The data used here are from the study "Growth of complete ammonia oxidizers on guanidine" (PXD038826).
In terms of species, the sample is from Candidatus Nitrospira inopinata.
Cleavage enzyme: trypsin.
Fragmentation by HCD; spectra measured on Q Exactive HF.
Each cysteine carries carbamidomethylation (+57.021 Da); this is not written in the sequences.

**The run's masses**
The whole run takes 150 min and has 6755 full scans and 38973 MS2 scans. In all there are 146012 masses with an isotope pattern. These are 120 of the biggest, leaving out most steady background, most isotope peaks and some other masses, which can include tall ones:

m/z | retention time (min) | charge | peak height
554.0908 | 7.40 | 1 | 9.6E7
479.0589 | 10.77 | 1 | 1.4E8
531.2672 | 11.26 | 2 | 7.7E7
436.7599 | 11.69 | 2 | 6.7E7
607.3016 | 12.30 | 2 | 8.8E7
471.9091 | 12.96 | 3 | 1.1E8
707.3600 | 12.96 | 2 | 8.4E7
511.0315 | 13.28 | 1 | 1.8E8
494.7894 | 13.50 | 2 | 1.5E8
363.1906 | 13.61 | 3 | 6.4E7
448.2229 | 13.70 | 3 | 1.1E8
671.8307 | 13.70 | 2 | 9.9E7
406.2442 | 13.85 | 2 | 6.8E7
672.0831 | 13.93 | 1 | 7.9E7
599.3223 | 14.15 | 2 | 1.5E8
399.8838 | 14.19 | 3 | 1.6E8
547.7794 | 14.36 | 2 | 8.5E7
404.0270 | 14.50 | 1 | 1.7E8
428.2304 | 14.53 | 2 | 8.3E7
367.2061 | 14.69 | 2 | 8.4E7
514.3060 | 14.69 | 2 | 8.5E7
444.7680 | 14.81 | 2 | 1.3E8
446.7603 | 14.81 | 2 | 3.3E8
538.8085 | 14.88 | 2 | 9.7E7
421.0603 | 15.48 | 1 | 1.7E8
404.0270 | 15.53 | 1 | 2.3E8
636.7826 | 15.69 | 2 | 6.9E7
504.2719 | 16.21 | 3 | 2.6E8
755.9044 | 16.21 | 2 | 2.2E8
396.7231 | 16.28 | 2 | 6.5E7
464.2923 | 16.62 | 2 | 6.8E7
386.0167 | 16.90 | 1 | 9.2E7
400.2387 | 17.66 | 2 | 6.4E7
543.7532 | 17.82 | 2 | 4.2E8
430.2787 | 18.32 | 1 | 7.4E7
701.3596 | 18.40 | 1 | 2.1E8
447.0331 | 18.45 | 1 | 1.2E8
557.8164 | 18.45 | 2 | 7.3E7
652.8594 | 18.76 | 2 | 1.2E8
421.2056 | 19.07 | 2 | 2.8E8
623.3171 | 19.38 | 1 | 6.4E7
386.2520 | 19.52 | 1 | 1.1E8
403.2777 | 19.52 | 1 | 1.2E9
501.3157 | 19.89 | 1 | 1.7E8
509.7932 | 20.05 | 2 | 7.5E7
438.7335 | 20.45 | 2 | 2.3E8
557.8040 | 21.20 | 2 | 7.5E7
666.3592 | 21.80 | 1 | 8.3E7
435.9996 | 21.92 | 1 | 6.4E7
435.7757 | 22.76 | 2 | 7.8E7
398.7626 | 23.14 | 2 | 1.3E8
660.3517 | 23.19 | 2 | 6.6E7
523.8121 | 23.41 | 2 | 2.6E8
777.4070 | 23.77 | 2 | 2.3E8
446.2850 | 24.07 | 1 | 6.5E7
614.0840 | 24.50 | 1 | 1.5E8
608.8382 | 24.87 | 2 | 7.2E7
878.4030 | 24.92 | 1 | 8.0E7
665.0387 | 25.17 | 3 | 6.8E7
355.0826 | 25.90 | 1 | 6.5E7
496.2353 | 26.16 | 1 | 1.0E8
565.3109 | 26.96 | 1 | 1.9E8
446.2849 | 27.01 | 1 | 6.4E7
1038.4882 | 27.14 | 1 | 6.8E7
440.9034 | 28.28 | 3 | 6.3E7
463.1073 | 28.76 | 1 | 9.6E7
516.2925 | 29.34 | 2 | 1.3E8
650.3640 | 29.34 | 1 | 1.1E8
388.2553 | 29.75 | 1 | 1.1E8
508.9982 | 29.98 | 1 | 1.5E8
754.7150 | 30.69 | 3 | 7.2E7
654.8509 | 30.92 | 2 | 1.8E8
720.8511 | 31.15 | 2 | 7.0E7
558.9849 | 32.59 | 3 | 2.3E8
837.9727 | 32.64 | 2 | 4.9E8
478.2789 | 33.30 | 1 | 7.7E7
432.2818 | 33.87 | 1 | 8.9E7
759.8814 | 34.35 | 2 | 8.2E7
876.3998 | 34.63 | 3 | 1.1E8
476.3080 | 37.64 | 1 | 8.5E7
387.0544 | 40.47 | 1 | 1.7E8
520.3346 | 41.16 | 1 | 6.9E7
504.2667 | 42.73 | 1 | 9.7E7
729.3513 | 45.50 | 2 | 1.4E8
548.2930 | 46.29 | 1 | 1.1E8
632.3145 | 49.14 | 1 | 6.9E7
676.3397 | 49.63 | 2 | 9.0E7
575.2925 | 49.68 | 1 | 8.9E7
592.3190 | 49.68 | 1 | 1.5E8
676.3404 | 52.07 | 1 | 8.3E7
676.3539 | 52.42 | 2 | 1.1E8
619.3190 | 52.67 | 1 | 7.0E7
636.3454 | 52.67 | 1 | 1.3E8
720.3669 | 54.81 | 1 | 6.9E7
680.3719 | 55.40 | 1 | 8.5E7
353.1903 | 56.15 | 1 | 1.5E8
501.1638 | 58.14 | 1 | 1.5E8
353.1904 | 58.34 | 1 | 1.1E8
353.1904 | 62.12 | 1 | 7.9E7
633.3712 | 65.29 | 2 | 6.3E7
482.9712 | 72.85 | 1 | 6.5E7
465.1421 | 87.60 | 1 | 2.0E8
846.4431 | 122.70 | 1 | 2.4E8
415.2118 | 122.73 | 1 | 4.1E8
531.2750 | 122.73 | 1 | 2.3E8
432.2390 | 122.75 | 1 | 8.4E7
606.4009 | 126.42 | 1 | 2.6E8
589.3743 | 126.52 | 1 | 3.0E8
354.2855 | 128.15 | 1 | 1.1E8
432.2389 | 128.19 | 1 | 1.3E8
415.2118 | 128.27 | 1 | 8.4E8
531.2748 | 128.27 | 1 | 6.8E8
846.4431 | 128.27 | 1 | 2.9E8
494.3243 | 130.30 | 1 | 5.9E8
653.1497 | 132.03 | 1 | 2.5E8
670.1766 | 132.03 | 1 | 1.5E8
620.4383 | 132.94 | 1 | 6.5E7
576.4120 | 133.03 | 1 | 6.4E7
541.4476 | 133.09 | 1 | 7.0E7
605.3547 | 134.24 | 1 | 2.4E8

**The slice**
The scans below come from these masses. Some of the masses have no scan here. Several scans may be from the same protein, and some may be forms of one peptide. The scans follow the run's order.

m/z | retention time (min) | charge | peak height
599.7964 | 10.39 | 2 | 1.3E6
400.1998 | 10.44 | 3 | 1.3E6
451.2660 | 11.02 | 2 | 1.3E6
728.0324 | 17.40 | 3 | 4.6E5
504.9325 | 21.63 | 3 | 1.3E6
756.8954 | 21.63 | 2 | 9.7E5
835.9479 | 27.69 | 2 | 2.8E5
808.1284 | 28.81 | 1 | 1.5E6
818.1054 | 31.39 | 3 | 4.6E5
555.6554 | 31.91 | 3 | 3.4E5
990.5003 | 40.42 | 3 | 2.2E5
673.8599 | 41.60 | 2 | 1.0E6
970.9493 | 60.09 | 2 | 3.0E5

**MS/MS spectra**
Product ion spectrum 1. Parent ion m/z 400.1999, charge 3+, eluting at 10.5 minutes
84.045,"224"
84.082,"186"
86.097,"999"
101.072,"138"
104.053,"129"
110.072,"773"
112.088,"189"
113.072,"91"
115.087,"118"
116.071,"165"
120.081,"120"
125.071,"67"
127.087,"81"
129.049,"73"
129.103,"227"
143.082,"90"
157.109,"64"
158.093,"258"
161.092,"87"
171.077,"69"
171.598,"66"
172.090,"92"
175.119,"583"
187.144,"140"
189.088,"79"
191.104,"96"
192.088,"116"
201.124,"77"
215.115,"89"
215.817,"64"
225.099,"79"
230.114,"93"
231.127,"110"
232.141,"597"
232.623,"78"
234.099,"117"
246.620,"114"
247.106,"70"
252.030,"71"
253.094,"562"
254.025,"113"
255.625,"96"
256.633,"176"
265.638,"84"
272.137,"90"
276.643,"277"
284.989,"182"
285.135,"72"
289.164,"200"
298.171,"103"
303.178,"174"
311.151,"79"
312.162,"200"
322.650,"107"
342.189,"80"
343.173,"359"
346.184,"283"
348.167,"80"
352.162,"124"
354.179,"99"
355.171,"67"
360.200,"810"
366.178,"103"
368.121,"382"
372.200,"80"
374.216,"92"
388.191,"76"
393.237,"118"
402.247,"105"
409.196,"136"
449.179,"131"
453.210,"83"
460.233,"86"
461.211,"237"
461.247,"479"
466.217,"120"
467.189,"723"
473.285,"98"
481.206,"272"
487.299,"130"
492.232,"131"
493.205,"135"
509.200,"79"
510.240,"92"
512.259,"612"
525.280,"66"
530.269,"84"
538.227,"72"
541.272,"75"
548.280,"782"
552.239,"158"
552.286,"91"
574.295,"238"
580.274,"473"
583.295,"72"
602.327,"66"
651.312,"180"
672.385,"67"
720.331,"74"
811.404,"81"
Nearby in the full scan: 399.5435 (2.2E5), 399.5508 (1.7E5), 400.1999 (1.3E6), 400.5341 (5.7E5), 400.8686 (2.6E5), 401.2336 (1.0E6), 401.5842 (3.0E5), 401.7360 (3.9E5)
Putative peptide: VDHDLASTQGR, 0.99
From: histidine kinase (NITINOP_0351, A0A0S4KNI2, Candidatus Nitrospira)
Identified fragments:
ion	m/z
y1	175.119
y2	232.141
y3	360.200
y4	461.247
y4^2+	231.127
y5	548.280
b3	352.162
b4	467.189
b4^2+	234.099
b5	580.274
b6	651.312
y1-H2O	157.109
y1-NH3	158.093
y2-NH3	215.115
y3-H2O	342.189
y3-NH3	343.173
y3-NH3^2+	172.090
y5-H2O	530.269
y5-H2O^2+	265.638
b4-H2O	449.179
b7-H2O	720.331
int(ST-CO)	161.092
int(ST-H2O)	171.077
int(ST)	189.088
int(DH-CO)	225.099
int(TQ)	230.114
int(DH)	253.094
int(HDL)	366.178
int(DHD)	368.121
int(DHDL)	481.206
Q-NH3 immonium	84.045
L/I immonium	86.097
Q immonium	101.072
H immonium	110.072
R-NH3 immonium	112.088

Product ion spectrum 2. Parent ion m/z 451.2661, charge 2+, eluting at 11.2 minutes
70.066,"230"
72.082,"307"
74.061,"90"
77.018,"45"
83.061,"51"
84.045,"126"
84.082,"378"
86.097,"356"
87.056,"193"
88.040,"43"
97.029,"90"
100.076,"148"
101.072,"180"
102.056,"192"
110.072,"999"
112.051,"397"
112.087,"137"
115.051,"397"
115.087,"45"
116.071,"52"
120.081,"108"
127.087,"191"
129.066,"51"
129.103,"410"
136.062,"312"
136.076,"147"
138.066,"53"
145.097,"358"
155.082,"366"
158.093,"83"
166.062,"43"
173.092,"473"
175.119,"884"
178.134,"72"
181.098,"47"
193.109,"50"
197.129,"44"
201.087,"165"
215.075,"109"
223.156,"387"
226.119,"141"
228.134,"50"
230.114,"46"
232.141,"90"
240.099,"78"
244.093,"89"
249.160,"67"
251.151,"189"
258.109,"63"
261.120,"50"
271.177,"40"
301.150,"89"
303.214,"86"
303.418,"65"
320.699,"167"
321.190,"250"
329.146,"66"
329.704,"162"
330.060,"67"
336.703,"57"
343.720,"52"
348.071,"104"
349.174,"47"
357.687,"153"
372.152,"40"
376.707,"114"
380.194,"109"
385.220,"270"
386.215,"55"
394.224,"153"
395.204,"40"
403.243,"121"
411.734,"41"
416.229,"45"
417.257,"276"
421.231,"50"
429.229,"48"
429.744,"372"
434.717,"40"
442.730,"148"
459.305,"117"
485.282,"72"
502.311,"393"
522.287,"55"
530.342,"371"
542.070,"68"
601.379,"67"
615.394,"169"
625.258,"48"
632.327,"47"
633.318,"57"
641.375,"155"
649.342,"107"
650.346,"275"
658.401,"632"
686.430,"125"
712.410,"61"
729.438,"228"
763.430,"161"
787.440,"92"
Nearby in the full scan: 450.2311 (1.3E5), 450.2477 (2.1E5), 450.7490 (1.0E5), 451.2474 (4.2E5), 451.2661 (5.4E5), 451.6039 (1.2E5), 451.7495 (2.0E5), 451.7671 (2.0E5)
Putative peptide: ATAGVVK(carb)GR, 0.90
From: Molybdenum cofactor biosynthesis protein B (moaB, A0A0S4KTV1, Candidatus Nitrospira)
Identified fragments:
ion	m/z
y1	175.119
y2	232.141
y3	403.243
y4	502.311
y5	601.379
y6	658.401
y6^2+	329.704
y7	729.438
b2	173.092
b4	301.150
y1-NH3	158.093
y3-NH3	386.215
y4-NH3	485.282
y6-NH3	641.375
y6-NH3^2+	321.190
y7-NH3	712.410
b2-H2O	155.082
b3-H2O	226.119
a2	145.097
int(AGV)	228.134
int(TAG)	230.114
V immonium	72.082
T immonium	74.061
R-NH3 immonium	112.087

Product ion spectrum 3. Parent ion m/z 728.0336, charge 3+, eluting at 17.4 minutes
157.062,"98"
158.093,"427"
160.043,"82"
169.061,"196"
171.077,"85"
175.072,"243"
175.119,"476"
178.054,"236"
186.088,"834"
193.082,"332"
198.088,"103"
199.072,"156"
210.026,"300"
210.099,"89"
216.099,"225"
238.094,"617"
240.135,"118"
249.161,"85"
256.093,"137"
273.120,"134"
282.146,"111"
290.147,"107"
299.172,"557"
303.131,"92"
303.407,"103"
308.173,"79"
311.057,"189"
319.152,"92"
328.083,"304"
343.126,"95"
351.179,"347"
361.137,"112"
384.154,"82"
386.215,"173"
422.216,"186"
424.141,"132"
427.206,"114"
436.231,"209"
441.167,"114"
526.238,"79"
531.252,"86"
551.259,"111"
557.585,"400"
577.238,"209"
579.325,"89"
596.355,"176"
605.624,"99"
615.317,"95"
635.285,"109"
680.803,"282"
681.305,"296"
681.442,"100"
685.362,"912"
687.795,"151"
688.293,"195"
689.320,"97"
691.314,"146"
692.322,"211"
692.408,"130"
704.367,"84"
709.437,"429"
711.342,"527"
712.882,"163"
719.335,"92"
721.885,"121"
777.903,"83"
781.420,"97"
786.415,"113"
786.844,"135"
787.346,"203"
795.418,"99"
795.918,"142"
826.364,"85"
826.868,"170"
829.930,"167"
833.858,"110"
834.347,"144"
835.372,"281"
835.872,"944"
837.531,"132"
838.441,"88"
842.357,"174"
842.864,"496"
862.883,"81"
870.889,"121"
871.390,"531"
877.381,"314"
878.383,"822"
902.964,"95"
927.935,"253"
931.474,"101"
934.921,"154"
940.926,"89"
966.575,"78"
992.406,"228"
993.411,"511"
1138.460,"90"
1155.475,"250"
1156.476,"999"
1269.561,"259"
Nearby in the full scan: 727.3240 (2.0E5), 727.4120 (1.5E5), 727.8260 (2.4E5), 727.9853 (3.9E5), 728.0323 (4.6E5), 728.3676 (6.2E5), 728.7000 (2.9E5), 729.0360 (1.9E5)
Putative peptide: QTRPILKEQSSSSFSQGQSS, 0.90
From: Keratin, type I cytoskeletal 16 (KRT16, P08779, Homo sapiens) (or a close relative), a common contaminant
Identified fragments:
ion	m/z
y2	193.082
b3	386.215
b5	596.355
b6	709.437
b7	837.531
b8	966.575
b13^2+	721.885
b14^2+	795.418
b16^2+	902.964
b17^2+	931.474
y2-H2O	175.072
y3-H2O	303.131
y4-NH3	361.137
b5-NH3	579.325
b6-NH3	692.408
b13-H2O^2+	712.882
b14-H2O^2+	786.415
b15-H2O^2+	829.930
a6	681.442
b14^2+ isotope	795.918

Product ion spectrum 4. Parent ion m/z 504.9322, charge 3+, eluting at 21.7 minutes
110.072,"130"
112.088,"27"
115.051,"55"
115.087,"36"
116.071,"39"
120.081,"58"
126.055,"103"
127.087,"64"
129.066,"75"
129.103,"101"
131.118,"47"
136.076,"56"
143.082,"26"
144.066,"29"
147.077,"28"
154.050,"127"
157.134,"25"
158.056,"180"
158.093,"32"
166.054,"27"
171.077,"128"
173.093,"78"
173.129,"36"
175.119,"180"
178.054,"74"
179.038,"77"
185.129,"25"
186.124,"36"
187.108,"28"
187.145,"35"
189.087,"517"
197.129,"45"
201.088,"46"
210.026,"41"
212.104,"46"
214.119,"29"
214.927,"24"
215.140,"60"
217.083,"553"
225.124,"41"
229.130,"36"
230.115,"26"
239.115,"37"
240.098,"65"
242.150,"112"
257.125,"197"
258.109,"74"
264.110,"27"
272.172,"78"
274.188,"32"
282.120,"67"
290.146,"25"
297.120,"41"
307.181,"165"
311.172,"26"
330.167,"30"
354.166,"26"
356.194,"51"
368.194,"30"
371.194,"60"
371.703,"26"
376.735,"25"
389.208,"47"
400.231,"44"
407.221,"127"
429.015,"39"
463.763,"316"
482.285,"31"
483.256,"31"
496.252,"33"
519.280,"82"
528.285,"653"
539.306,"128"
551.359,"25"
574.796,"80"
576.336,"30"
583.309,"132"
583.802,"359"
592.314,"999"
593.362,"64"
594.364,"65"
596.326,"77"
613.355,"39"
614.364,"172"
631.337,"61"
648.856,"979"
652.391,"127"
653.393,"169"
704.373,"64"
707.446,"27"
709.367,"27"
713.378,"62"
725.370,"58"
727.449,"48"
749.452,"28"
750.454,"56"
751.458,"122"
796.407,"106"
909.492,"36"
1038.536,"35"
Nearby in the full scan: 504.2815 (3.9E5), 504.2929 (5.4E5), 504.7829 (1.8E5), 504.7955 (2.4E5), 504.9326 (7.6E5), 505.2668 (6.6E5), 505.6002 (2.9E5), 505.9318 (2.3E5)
Putative peptide: SEIQEIAEGRQPR, 0.99
From: Glycine dehydrogenase (decarboxylating) (gcvP, A0A0S4KNF6, Candidatus Nitrospira)
Identified fragments:
ion	m/z
y1	175.119
y2	272.172
y3	400.231
y5	613.355
y5^2+	307.181
y6^2+	371.703
y7^2+	407.221
y8^2+	463.763
y9^2+	528.285
y10^2+	592.314
y11^2+	648.856
y12^2+	713.378
b2	217.083
b3	330.167
y1-NH3	158.093
y4-NH3	539.306
y5-NH3	596.326
y6-NH3	725.370
y7-NH3	796.407
y8-NH3	909.492
y9-NH3	1038.536
y9-H2O^2+	519.280
y10-H2O^2+	583.309
y10-NH3^2+	583.802
y12-H2O^2+	704.373
a2	189.087
int(IA-CO)	157.134
int(AE-CO)	173.093
int(IA)	185.129
int(AE)	201.088
int(QE-CO)	230.115
int(QE-H2O)	240.098
int(IQ)	242.150
int(QE)	258.109
int(EIQ)	371.194
R-NH3 immonium	112.088

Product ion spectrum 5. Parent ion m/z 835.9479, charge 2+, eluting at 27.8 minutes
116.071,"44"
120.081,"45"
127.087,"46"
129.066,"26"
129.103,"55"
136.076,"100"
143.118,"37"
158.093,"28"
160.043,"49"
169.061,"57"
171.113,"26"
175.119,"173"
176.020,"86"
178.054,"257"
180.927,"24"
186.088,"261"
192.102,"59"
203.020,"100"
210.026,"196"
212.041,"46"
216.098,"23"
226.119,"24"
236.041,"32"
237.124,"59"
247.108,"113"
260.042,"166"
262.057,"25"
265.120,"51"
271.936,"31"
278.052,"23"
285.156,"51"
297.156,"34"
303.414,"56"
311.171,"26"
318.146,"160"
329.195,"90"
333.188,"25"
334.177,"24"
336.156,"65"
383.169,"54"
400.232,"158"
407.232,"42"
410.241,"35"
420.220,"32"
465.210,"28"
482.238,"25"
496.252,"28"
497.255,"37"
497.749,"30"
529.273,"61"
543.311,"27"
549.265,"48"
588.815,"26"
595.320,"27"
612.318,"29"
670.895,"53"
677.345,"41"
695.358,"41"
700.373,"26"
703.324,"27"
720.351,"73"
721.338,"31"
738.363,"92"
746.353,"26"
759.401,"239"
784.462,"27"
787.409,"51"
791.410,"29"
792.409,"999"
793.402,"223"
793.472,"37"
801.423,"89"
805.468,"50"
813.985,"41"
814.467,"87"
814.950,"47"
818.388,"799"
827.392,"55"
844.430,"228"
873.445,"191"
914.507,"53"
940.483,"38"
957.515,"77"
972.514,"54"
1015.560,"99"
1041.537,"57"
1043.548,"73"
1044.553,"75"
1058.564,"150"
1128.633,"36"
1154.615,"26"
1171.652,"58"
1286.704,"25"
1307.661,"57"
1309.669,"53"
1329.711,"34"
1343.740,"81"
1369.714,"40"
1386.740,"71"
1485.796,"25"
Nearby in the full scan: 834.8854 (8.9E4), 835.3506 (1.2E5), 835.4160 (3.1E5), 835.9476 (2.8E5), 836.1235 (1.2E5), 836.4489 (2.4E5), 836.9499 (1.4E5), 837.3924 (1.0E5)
Putative peptide: GQVGGTLTLGSK(carb)EPQR, 0.90
From: histidine kinase (NITINOP_0351, A0A0S4KNI2, Candidatus Nitrospira)
Identified fragments:
ion	m/z
y1	175.119
y3	400.232
y4	529.273
y5	700.373
y6	787.409
y7	844.430
y8	957.515
y9	1058.564
y10	1171.652
y12	1329.711
y13	1386.740
y14	1485.796
b2	186.088
b3	285.156
y8-NH3	940.483
y9-NH3	1041.537
y10-NH3	1154.615
y13-NH3	1369.714
b2-NH3	169.061
b6-H2O	482.238
b7-H2O	595.320
a2	158.093
int(GGT)	216.098

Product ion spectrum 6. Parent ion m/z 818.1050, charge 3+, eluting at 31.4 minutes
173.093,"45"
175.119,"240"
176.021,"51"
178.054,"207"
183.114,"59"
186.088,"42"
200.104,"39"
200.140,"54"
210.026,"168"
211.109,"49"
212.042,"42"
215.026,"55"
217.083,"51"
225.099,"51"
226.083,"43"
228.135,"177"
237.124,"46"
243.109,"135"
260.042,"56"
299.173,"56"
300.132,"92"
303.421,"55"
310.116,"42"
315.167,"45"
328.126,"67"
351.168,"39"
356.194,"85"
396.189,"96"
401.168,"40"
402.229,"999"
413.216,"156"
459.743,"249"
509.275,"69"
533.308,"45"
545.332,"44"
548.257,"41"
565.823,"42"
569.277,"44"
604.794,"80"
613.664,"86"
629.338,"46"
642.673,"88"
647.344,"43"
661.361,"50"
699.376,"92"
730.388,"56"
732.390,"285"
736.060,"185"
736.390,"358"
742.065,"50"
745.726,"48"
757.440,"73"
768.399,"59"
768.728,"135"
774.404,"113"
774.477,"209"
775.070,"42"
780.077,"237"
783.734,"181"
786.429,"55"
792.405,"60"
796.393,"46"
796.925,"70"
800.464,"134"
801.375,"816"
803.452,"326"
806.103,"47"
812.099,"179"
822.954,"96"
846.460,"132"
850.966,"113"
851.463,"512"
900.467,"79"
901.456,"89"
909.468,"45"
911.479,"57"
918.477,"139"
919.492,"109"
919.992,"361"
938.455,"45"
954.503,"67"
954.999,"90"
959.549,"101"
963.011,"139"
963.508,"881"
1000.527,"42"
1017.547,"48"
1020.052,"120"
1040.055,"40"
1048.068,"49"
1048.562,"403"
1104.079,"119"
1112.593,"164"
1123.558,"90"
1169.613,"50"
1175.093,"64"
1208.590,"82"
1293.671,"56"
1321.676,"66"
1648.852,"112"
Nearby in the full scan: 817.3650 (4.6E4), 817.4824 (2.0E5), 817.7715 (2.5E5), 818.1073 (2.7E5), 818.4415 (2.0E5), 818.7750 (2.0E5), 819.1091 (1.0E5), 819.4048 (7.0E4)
Putative peptide: INQGISHGMAQAIIVN(deam)GGTGISRR at M+1, 0.90
From: Molybdenum cofactor biosynthesis protein B (moaB, A0A0S4KTV1, Candidatus Nitrospira)
Identified fragments:
ion	m/z
y1	175.119
y8	803.452
y8^2+	402.229
y9	918.477
y9^2+	459.743
y10	1017.547
y10^2+	509.275
y11^2+	565.823
y16^2+	822.954
y17^2+	851.463
y18^2+	919.992
y19^2+	963.508
y20^2+	1020.052
y21^2+	1048.562
y21^3+	699.376
y22^2+	1112.593
y22^3+	742.065
y23^2+	1169.613
y23^3+	780.077
b2	228.135
b3	356.194
b4	413.216
b9	938.455
b11^2+	569.277
b12	1208.590
b12^2+	604.794
b13	1321.676
b16	1648.852
y8-NH3	786.429
y9-H2O	900.467
y9-NH3	901.456
y10-NH3	1000.527
y18-NH3^2+	911.479
y19-H2O^2+	954.503
y19-NH3^2+	954.999
y21-NH3^2+	1040.055
y22-NH3^2+	1104.079
b2-NH3	211.109
b4-NH3	396.189
b7-H2O	732.390
a2	200.140
a13	1293.671
precursor-NH3^3+	812.099
int(QG)	186.088
int(AQ)	200.104
int(SH)	225.099
int(NQ)	243.109
int(QGI)	299.173
int(NQG)	300.132

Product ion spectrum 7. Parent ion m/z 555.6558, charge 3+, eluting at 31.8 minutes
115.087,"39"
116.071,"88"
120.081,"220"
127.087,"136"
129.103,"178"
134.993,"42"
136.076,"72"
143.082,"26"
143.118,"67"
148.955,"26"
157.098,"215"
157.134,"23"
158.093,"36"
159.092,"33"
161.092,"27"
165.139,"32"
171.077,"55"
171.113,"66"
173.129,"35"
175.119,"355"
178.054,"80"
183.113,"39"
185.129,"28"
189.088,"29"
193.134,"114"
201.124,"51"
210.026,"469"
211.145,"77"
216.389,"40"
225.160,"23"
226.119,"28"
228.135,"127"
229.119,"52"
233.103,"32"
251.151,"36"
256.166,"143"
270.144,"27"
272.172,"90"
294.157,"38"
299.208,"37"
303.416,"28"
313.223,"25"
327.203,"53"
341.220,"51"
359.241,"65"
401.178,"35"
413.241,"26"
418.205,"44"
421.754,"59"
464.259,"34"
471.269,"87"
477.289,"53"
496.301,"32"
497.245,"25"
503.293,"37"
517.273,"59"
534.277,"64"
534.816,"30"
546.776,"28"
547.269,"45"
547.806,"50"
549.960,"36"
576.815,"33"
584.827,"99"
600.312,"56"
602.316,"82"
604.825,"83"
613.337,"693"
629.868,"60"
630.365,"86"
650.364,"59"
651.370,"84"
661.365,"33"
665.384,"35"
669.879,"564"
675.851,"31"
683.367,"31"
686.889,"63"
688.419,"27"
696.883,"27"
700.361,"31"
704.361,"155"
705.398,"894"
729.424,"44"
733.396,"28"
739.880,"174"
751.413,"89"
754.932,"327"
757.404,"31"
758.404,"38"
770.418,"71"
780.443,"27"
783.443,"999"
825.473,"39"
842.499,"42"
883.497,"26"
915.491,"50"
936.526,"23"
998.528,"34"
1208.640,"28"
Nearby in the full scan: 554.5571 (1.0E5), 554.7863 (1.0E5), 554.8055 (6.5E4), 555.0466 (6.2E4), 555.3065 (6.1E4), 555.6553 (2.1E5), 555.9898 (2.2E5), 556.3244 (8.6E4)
Putative peptide: VGVALGPRGEVLVNER, 0.99
From: Dihydrolipoyl dehydrogenase (lpd, A0A0S4KVQ4, Candidatus Nitrospira)
Identified fragments:
ion	m/z
y1	175.119
y3	418.205
y4	517.273
y6	729.424
y8	915.491
y10^2+	584.827
y11^2+	613.337
y12^2+	669.879
y13^2+	705.398
y14^2+	754.932
y15^2+	783.443
b2	157.098
b3	256.166
b4	327.203
b10	936.526
y1-NH3	158.093
y3-NH3	401.178
y11-NH3	1208.640
y11-NH3^2+	604.825
y12-NH3^2+	661.365
y13-NH3^2+	696.883
a2	129.103
a4	299.208
int(VA-CO)	143.118
int(AL-CO)	157.134
int(VA)	171.113
int(AL)	185.129
int(EV-CO)	201.124
int(GVA)	228.135
int(EV)	229.119
int(GVAL)	341.220

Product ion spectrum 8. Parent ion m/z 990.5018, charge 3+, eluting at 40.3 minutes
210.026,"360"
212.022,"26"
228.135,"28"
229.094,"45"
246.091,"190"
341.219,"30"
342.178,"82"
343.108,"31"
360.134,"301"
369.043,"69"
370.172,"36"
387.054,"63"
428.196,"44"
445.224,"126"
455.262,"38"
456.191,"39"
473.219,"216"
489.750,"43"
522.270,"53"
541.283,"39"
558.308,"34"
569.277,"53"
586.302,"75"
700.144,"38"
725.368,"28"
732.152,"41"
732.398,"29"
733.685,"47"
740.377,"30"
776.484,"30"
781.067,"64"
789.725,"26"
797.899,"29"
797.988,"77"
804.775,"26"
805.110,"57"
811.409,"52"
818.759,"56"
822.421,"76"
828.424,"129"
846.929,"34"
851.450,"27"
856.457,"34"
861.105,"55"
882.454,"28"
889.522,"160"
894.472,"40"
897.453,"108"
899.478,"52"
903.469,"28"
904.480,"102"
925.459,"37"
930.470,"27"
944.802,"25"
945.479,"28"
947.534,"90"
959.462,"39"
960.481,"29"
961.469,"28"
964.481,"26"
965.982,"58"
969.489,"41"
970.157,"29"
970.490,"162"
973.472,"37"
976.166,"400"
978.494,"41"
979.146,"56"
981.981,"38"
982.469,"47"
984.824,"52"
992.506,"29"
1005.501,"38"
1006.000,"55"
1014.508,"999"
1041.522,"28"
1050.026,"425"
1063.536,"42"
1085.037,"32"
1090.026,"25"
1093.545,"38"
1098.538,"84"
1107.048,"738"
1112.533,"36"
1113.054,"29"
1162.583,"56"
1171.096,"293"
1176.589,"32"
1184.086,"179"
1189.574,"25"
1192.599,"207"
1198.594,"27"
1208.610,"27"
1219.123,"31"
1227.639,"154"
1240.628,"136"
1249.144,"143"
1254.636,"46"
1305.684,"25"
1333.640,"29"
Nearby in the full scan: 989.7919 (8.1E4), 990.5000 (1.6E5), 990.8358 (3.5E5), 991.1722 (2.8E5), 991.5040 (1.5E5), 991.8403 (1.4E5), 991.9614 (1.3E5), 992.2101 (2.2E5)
Putative peptide: MNNLLK(carb)NAPHTATAVAATEWNRPYSR, 0.90
From: Glycine dehydrogenase (decarboxylating) (gcvP, A0A0S4KNF6, Candidatus Nitrospira)
Identified fragments:
ion	m/z
y4	522.270
y7	978.494
y7^2+	489.750
y14^2+	811.409
y15^2+	846.929
y16^2+	897.453
y17^2+	965.982
y18^2+	1014.508
y19^2+	1050.026
y20^2+	1107.048
y21^2+	1192.599
y22^2+	1249.144
y23^2+	1305.684
b2	246.091
b3	360.134
b4	473.219
b5	586.302
b10	1176.589
b13^2+	725.368
y7-H2O	960.481
y7-NH3	961.469
y11-NH3	1333.640
y18-H2O^2+	1005.501
y18-NH3^2+	1006.000
y19-NH3^2+	1041.522
y20-NH3^2+	1098.538
y21-NH3^2+	1184.086
y22-NH3^2+	1240.628
b3-NH3	343.108
b4-NH3	456.191
b5-NH3	569.277
b6-NH3	740.377
b8-NH3	925.459
a4	445.224
a5	558.308
precursor-NH3^3+	984.824
int(NL)	228.135
int(NN)	229.094
int(NLL)	341.219
int(NNL)	342.178
int(NNLL)	455.262

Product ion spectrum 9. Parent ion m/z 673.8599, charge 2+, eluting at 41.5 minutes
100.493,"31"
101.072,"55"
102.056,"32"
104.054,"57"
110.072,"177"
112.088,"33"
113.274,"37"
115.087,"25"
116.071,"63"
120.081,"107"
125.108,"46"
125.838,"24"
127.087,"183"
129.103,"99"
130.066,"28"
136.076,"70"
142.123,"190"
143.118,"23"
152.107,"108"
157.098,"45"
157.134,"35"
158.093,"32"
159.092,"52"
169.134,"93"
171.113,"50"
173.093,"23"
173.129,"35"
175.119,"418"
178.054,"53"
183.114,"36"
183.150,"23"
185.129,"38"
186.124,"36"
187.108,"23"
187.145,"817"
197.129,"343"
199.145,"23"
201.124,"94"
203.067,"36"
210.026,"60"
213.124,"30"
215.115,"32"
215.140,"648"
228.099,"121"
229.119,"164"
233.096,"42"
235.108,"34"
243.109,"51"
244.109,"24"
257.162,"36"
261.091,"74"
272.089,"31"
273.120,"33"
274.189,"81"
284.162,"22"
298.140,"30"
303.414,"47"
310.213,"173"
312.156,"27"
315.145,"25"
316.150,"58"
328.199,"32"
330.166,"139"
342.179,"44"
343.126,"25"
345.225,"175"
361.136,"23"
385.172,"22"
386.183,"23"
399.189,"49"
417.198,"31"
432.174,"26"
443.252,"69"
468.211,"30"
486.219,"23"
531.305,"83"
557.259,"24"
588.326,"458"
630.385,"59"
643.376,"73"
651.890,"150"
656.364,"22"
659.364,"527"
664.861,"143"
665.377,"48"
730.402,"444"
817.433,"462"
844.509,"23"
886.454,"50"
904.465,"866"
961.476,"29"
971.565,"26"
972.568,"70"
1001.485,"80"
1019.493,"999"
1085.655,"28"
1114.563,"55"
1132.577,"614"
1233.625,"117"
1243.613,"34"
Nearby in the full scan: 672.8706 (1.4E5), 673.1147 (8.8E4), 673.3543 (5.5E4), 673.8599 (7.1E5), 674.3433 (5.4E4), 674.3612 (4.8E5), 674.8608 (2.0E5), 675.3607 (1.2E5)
Putative peptide: LTLDSSAAGWAVR, 0.99
From: histidine kinase (NITINOP_0351, A0A0S4KNI2, Candidatus Nitrospira)
Identified fragments:
ion	m/z
y1	175.119
y2	274.189
y3	345.225
y4	531.305
y5	588.326
y6	659.364
y7	730.402
y8	817.433
y9	904.465
y10	1019.493
y11	1132.577
y12	1233.625
b2	215.140
b4	443.252
y1-NH3	158.093
y2-NH3	257.162
y3-NH3	328.199
y9-H2O	886.454
y10-H2O	1001.485
y11-H2O	1114.563
b2-H2O	197.129
b3-H2O	310.213
a2	187.145
int(AV-CO)	143.118
int(AV)	171.113
int(LD-CO)	201.124
int(DS)	203.067
int(LD)	229.119
int(GW)	244.109
int(LDS-H2O)	298.140
int(TLD-H2O)	312.156
int(AGW)	315.145
int(LDS)	316.150
int(TLD)	330.166
int(DSSA)	361.136
int(AAGW)	386.183
int(TLDS)	417.198
R-NH3 immonium	112.088
W immonium	159.092

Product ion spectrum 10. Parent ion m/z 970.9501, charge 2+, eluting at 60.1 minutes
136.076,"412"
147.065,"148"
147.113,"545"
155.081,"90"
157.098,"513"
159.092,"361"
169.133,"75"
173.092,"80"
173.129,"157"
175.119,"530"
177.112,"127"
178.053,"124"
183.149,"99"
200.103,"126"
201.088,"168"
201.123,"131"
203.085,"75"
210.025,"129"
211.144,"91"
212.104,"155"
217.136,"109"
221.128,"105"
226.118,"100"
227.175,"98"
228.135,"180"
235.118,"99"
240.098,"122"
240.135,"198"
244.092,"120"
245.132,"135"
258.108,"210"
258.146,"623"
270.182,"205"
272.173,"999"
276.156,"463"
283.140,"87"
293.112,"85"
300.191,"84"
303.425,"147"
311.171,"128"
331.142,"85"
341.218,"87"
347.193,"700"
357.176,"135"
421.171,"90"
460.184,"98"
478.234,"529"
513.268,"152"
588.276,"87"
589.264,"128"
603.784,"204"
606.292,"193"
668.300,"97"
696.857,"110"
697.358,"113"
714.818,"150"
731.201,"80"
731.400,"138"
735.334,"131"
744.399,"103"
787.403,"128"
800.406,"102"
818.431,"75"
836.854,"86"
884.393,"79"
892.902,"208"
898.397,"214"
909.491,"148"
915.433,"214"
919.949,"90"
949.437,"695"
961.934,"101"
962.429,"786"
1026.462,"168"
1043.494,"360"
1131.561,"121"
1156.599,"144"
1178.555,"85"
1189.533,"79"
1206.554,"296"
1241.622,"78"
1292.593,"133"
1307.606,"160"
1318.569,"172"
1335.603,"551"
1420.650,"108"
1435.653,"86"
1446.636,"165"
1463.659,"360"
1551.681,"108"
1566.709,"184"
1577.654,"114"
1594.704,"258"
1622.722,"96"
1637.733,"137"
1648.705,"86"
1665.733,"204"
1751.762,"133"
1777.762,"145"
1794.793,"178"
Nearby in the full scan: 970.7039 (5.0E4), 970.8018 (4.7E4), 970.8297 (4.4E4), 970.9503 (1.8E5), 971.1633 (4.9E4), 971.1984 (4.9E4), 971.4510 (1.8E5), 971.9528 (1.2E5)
Putative peptide: (carb)-ILNEMRDQYEQMAEK, 0.85
From: Keratin, type I cytoskeletal 16 (KRT16, P08779, Homo sapiens) (or a close relative), a common contaminant
Identified fragments:
ion	m/z
y1	147.113
y2	276.156
y3	347.193
y4	478.234
y5	606.292
y6	735.334
y7	898.397
y8	1026.462
y11^2+	714.818
y14^2+	892.902
b1	157.098
b2	270.182
b4	513.268
b6	800.406
b7	915.433
b8	1043.494
b9	1206.554
b9^2+	603.784
b10	1335.603
b10^2+	668.300
b11	1463.659
b12	1594.704
b13	1665.733
b14	1794.793
y2-H2O	258.146
y5-H2O	588.276
y5-NH3	589.264
y14-NH3^2+	884.393
b9-NH3	1189.533
b10-NH3	1318.569
b11-NH3	1446.636
b13-NH3	1648.705
b14-NH3	1777.762
a10	1307.606
a12	1566.709
precursor-H2O^2+	961.934
precursor-NH3^2+	962.429
int(AE-CO)	173.092
int(AE)	201.088
int(MA)	203.085
int(LN)	228.135
int(EQ-H2O)	240.098
int(NE)	244.092
int(EQ)	258.108
int(YE)	293.112
int(QMA)	331.142
int(LNE)	357.176
int(QYE)	421.171
int(EQMA)	460.184
Y immonium	136.076

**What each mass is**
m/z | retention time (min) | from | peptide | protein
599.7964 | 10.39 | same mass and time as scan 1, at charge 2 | VDHDLASTQGR | histidine kinase (A0A0S4KNI2)
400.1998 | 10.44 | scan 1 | VDHDLASTQGR | histidine kinase (A0A0S4KNI2)
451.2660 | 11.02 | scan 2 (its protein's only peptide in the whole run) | ATAGVVK(carb)GR | moaB (rests on one peptide)
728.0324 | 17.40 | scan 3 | QTRPILKEQSSSSFSQGQSS | KRT16 of Homo sapiens (or a close relative), a contaminant
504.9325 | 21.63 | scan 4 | SEIQEIAEGRQPR | gcvP
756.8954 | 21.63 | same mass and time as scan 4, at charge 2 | SEIQEIAEGRQPR | gcvP
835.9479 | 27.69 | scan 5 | GQVGGTLTLGSK(carb)EPQR | histidine kinase (A0A0S4KNI2)
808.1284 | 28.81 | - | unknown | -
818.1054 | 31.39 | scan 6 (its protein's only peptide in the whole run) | INQGISHGMAQAIIVN(deam)GGTGISRR at M+1 | moaB (rests on one peptide)
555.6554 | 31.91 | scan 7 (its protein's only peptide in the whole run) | VGVALGPRGEVLVNER | lpd (rests on one peptide)
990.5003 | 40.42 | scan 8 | MNNLLK(carb)NAPHTATAVAATEWNRPYSR | gcvP
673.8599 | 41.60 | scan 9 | LTLDSSAAGWAVR | histidine kinase (A0A0S4KNI2)
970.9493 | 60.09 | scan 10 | (carb)-ILNEMRDQYEQMAEK | KRT16 of Homo sapiens (or a close relative), a contaminant

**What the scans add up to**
- Scans 1, 5 and 9: 3 peptides of histidine kinase (NITINOP_0351, A0A0S4KNI2, Candidatus Nitrospira). These scans cover residues 242-254, 260-270 and 294-309 of its 607 residues.
- Scans 2 and 6: 2 peptides of Molybdenum cofactor biosynthesis protein B (moaB, A0A0S4KTV1, Candidatus Nitrospira). These scans cover residues 67-90 and 129-137 of its 170 residues.
- Scans 3 and 10: 2 peptides of Keratin, type I cytoskeletal 16 (KRT16, P08779, Homo sapiens), a common contaminant. These scans cover residues 285-299 and 454-473 of its 473 residues.
- Scans 4 and 8: 2 peptides of Glycine dehydrogenase (decarboxylating) (gcvP, A0A0S4KNF6, Candidatus Nitrospira). These scans cover residues 880-918 of its 961 residues.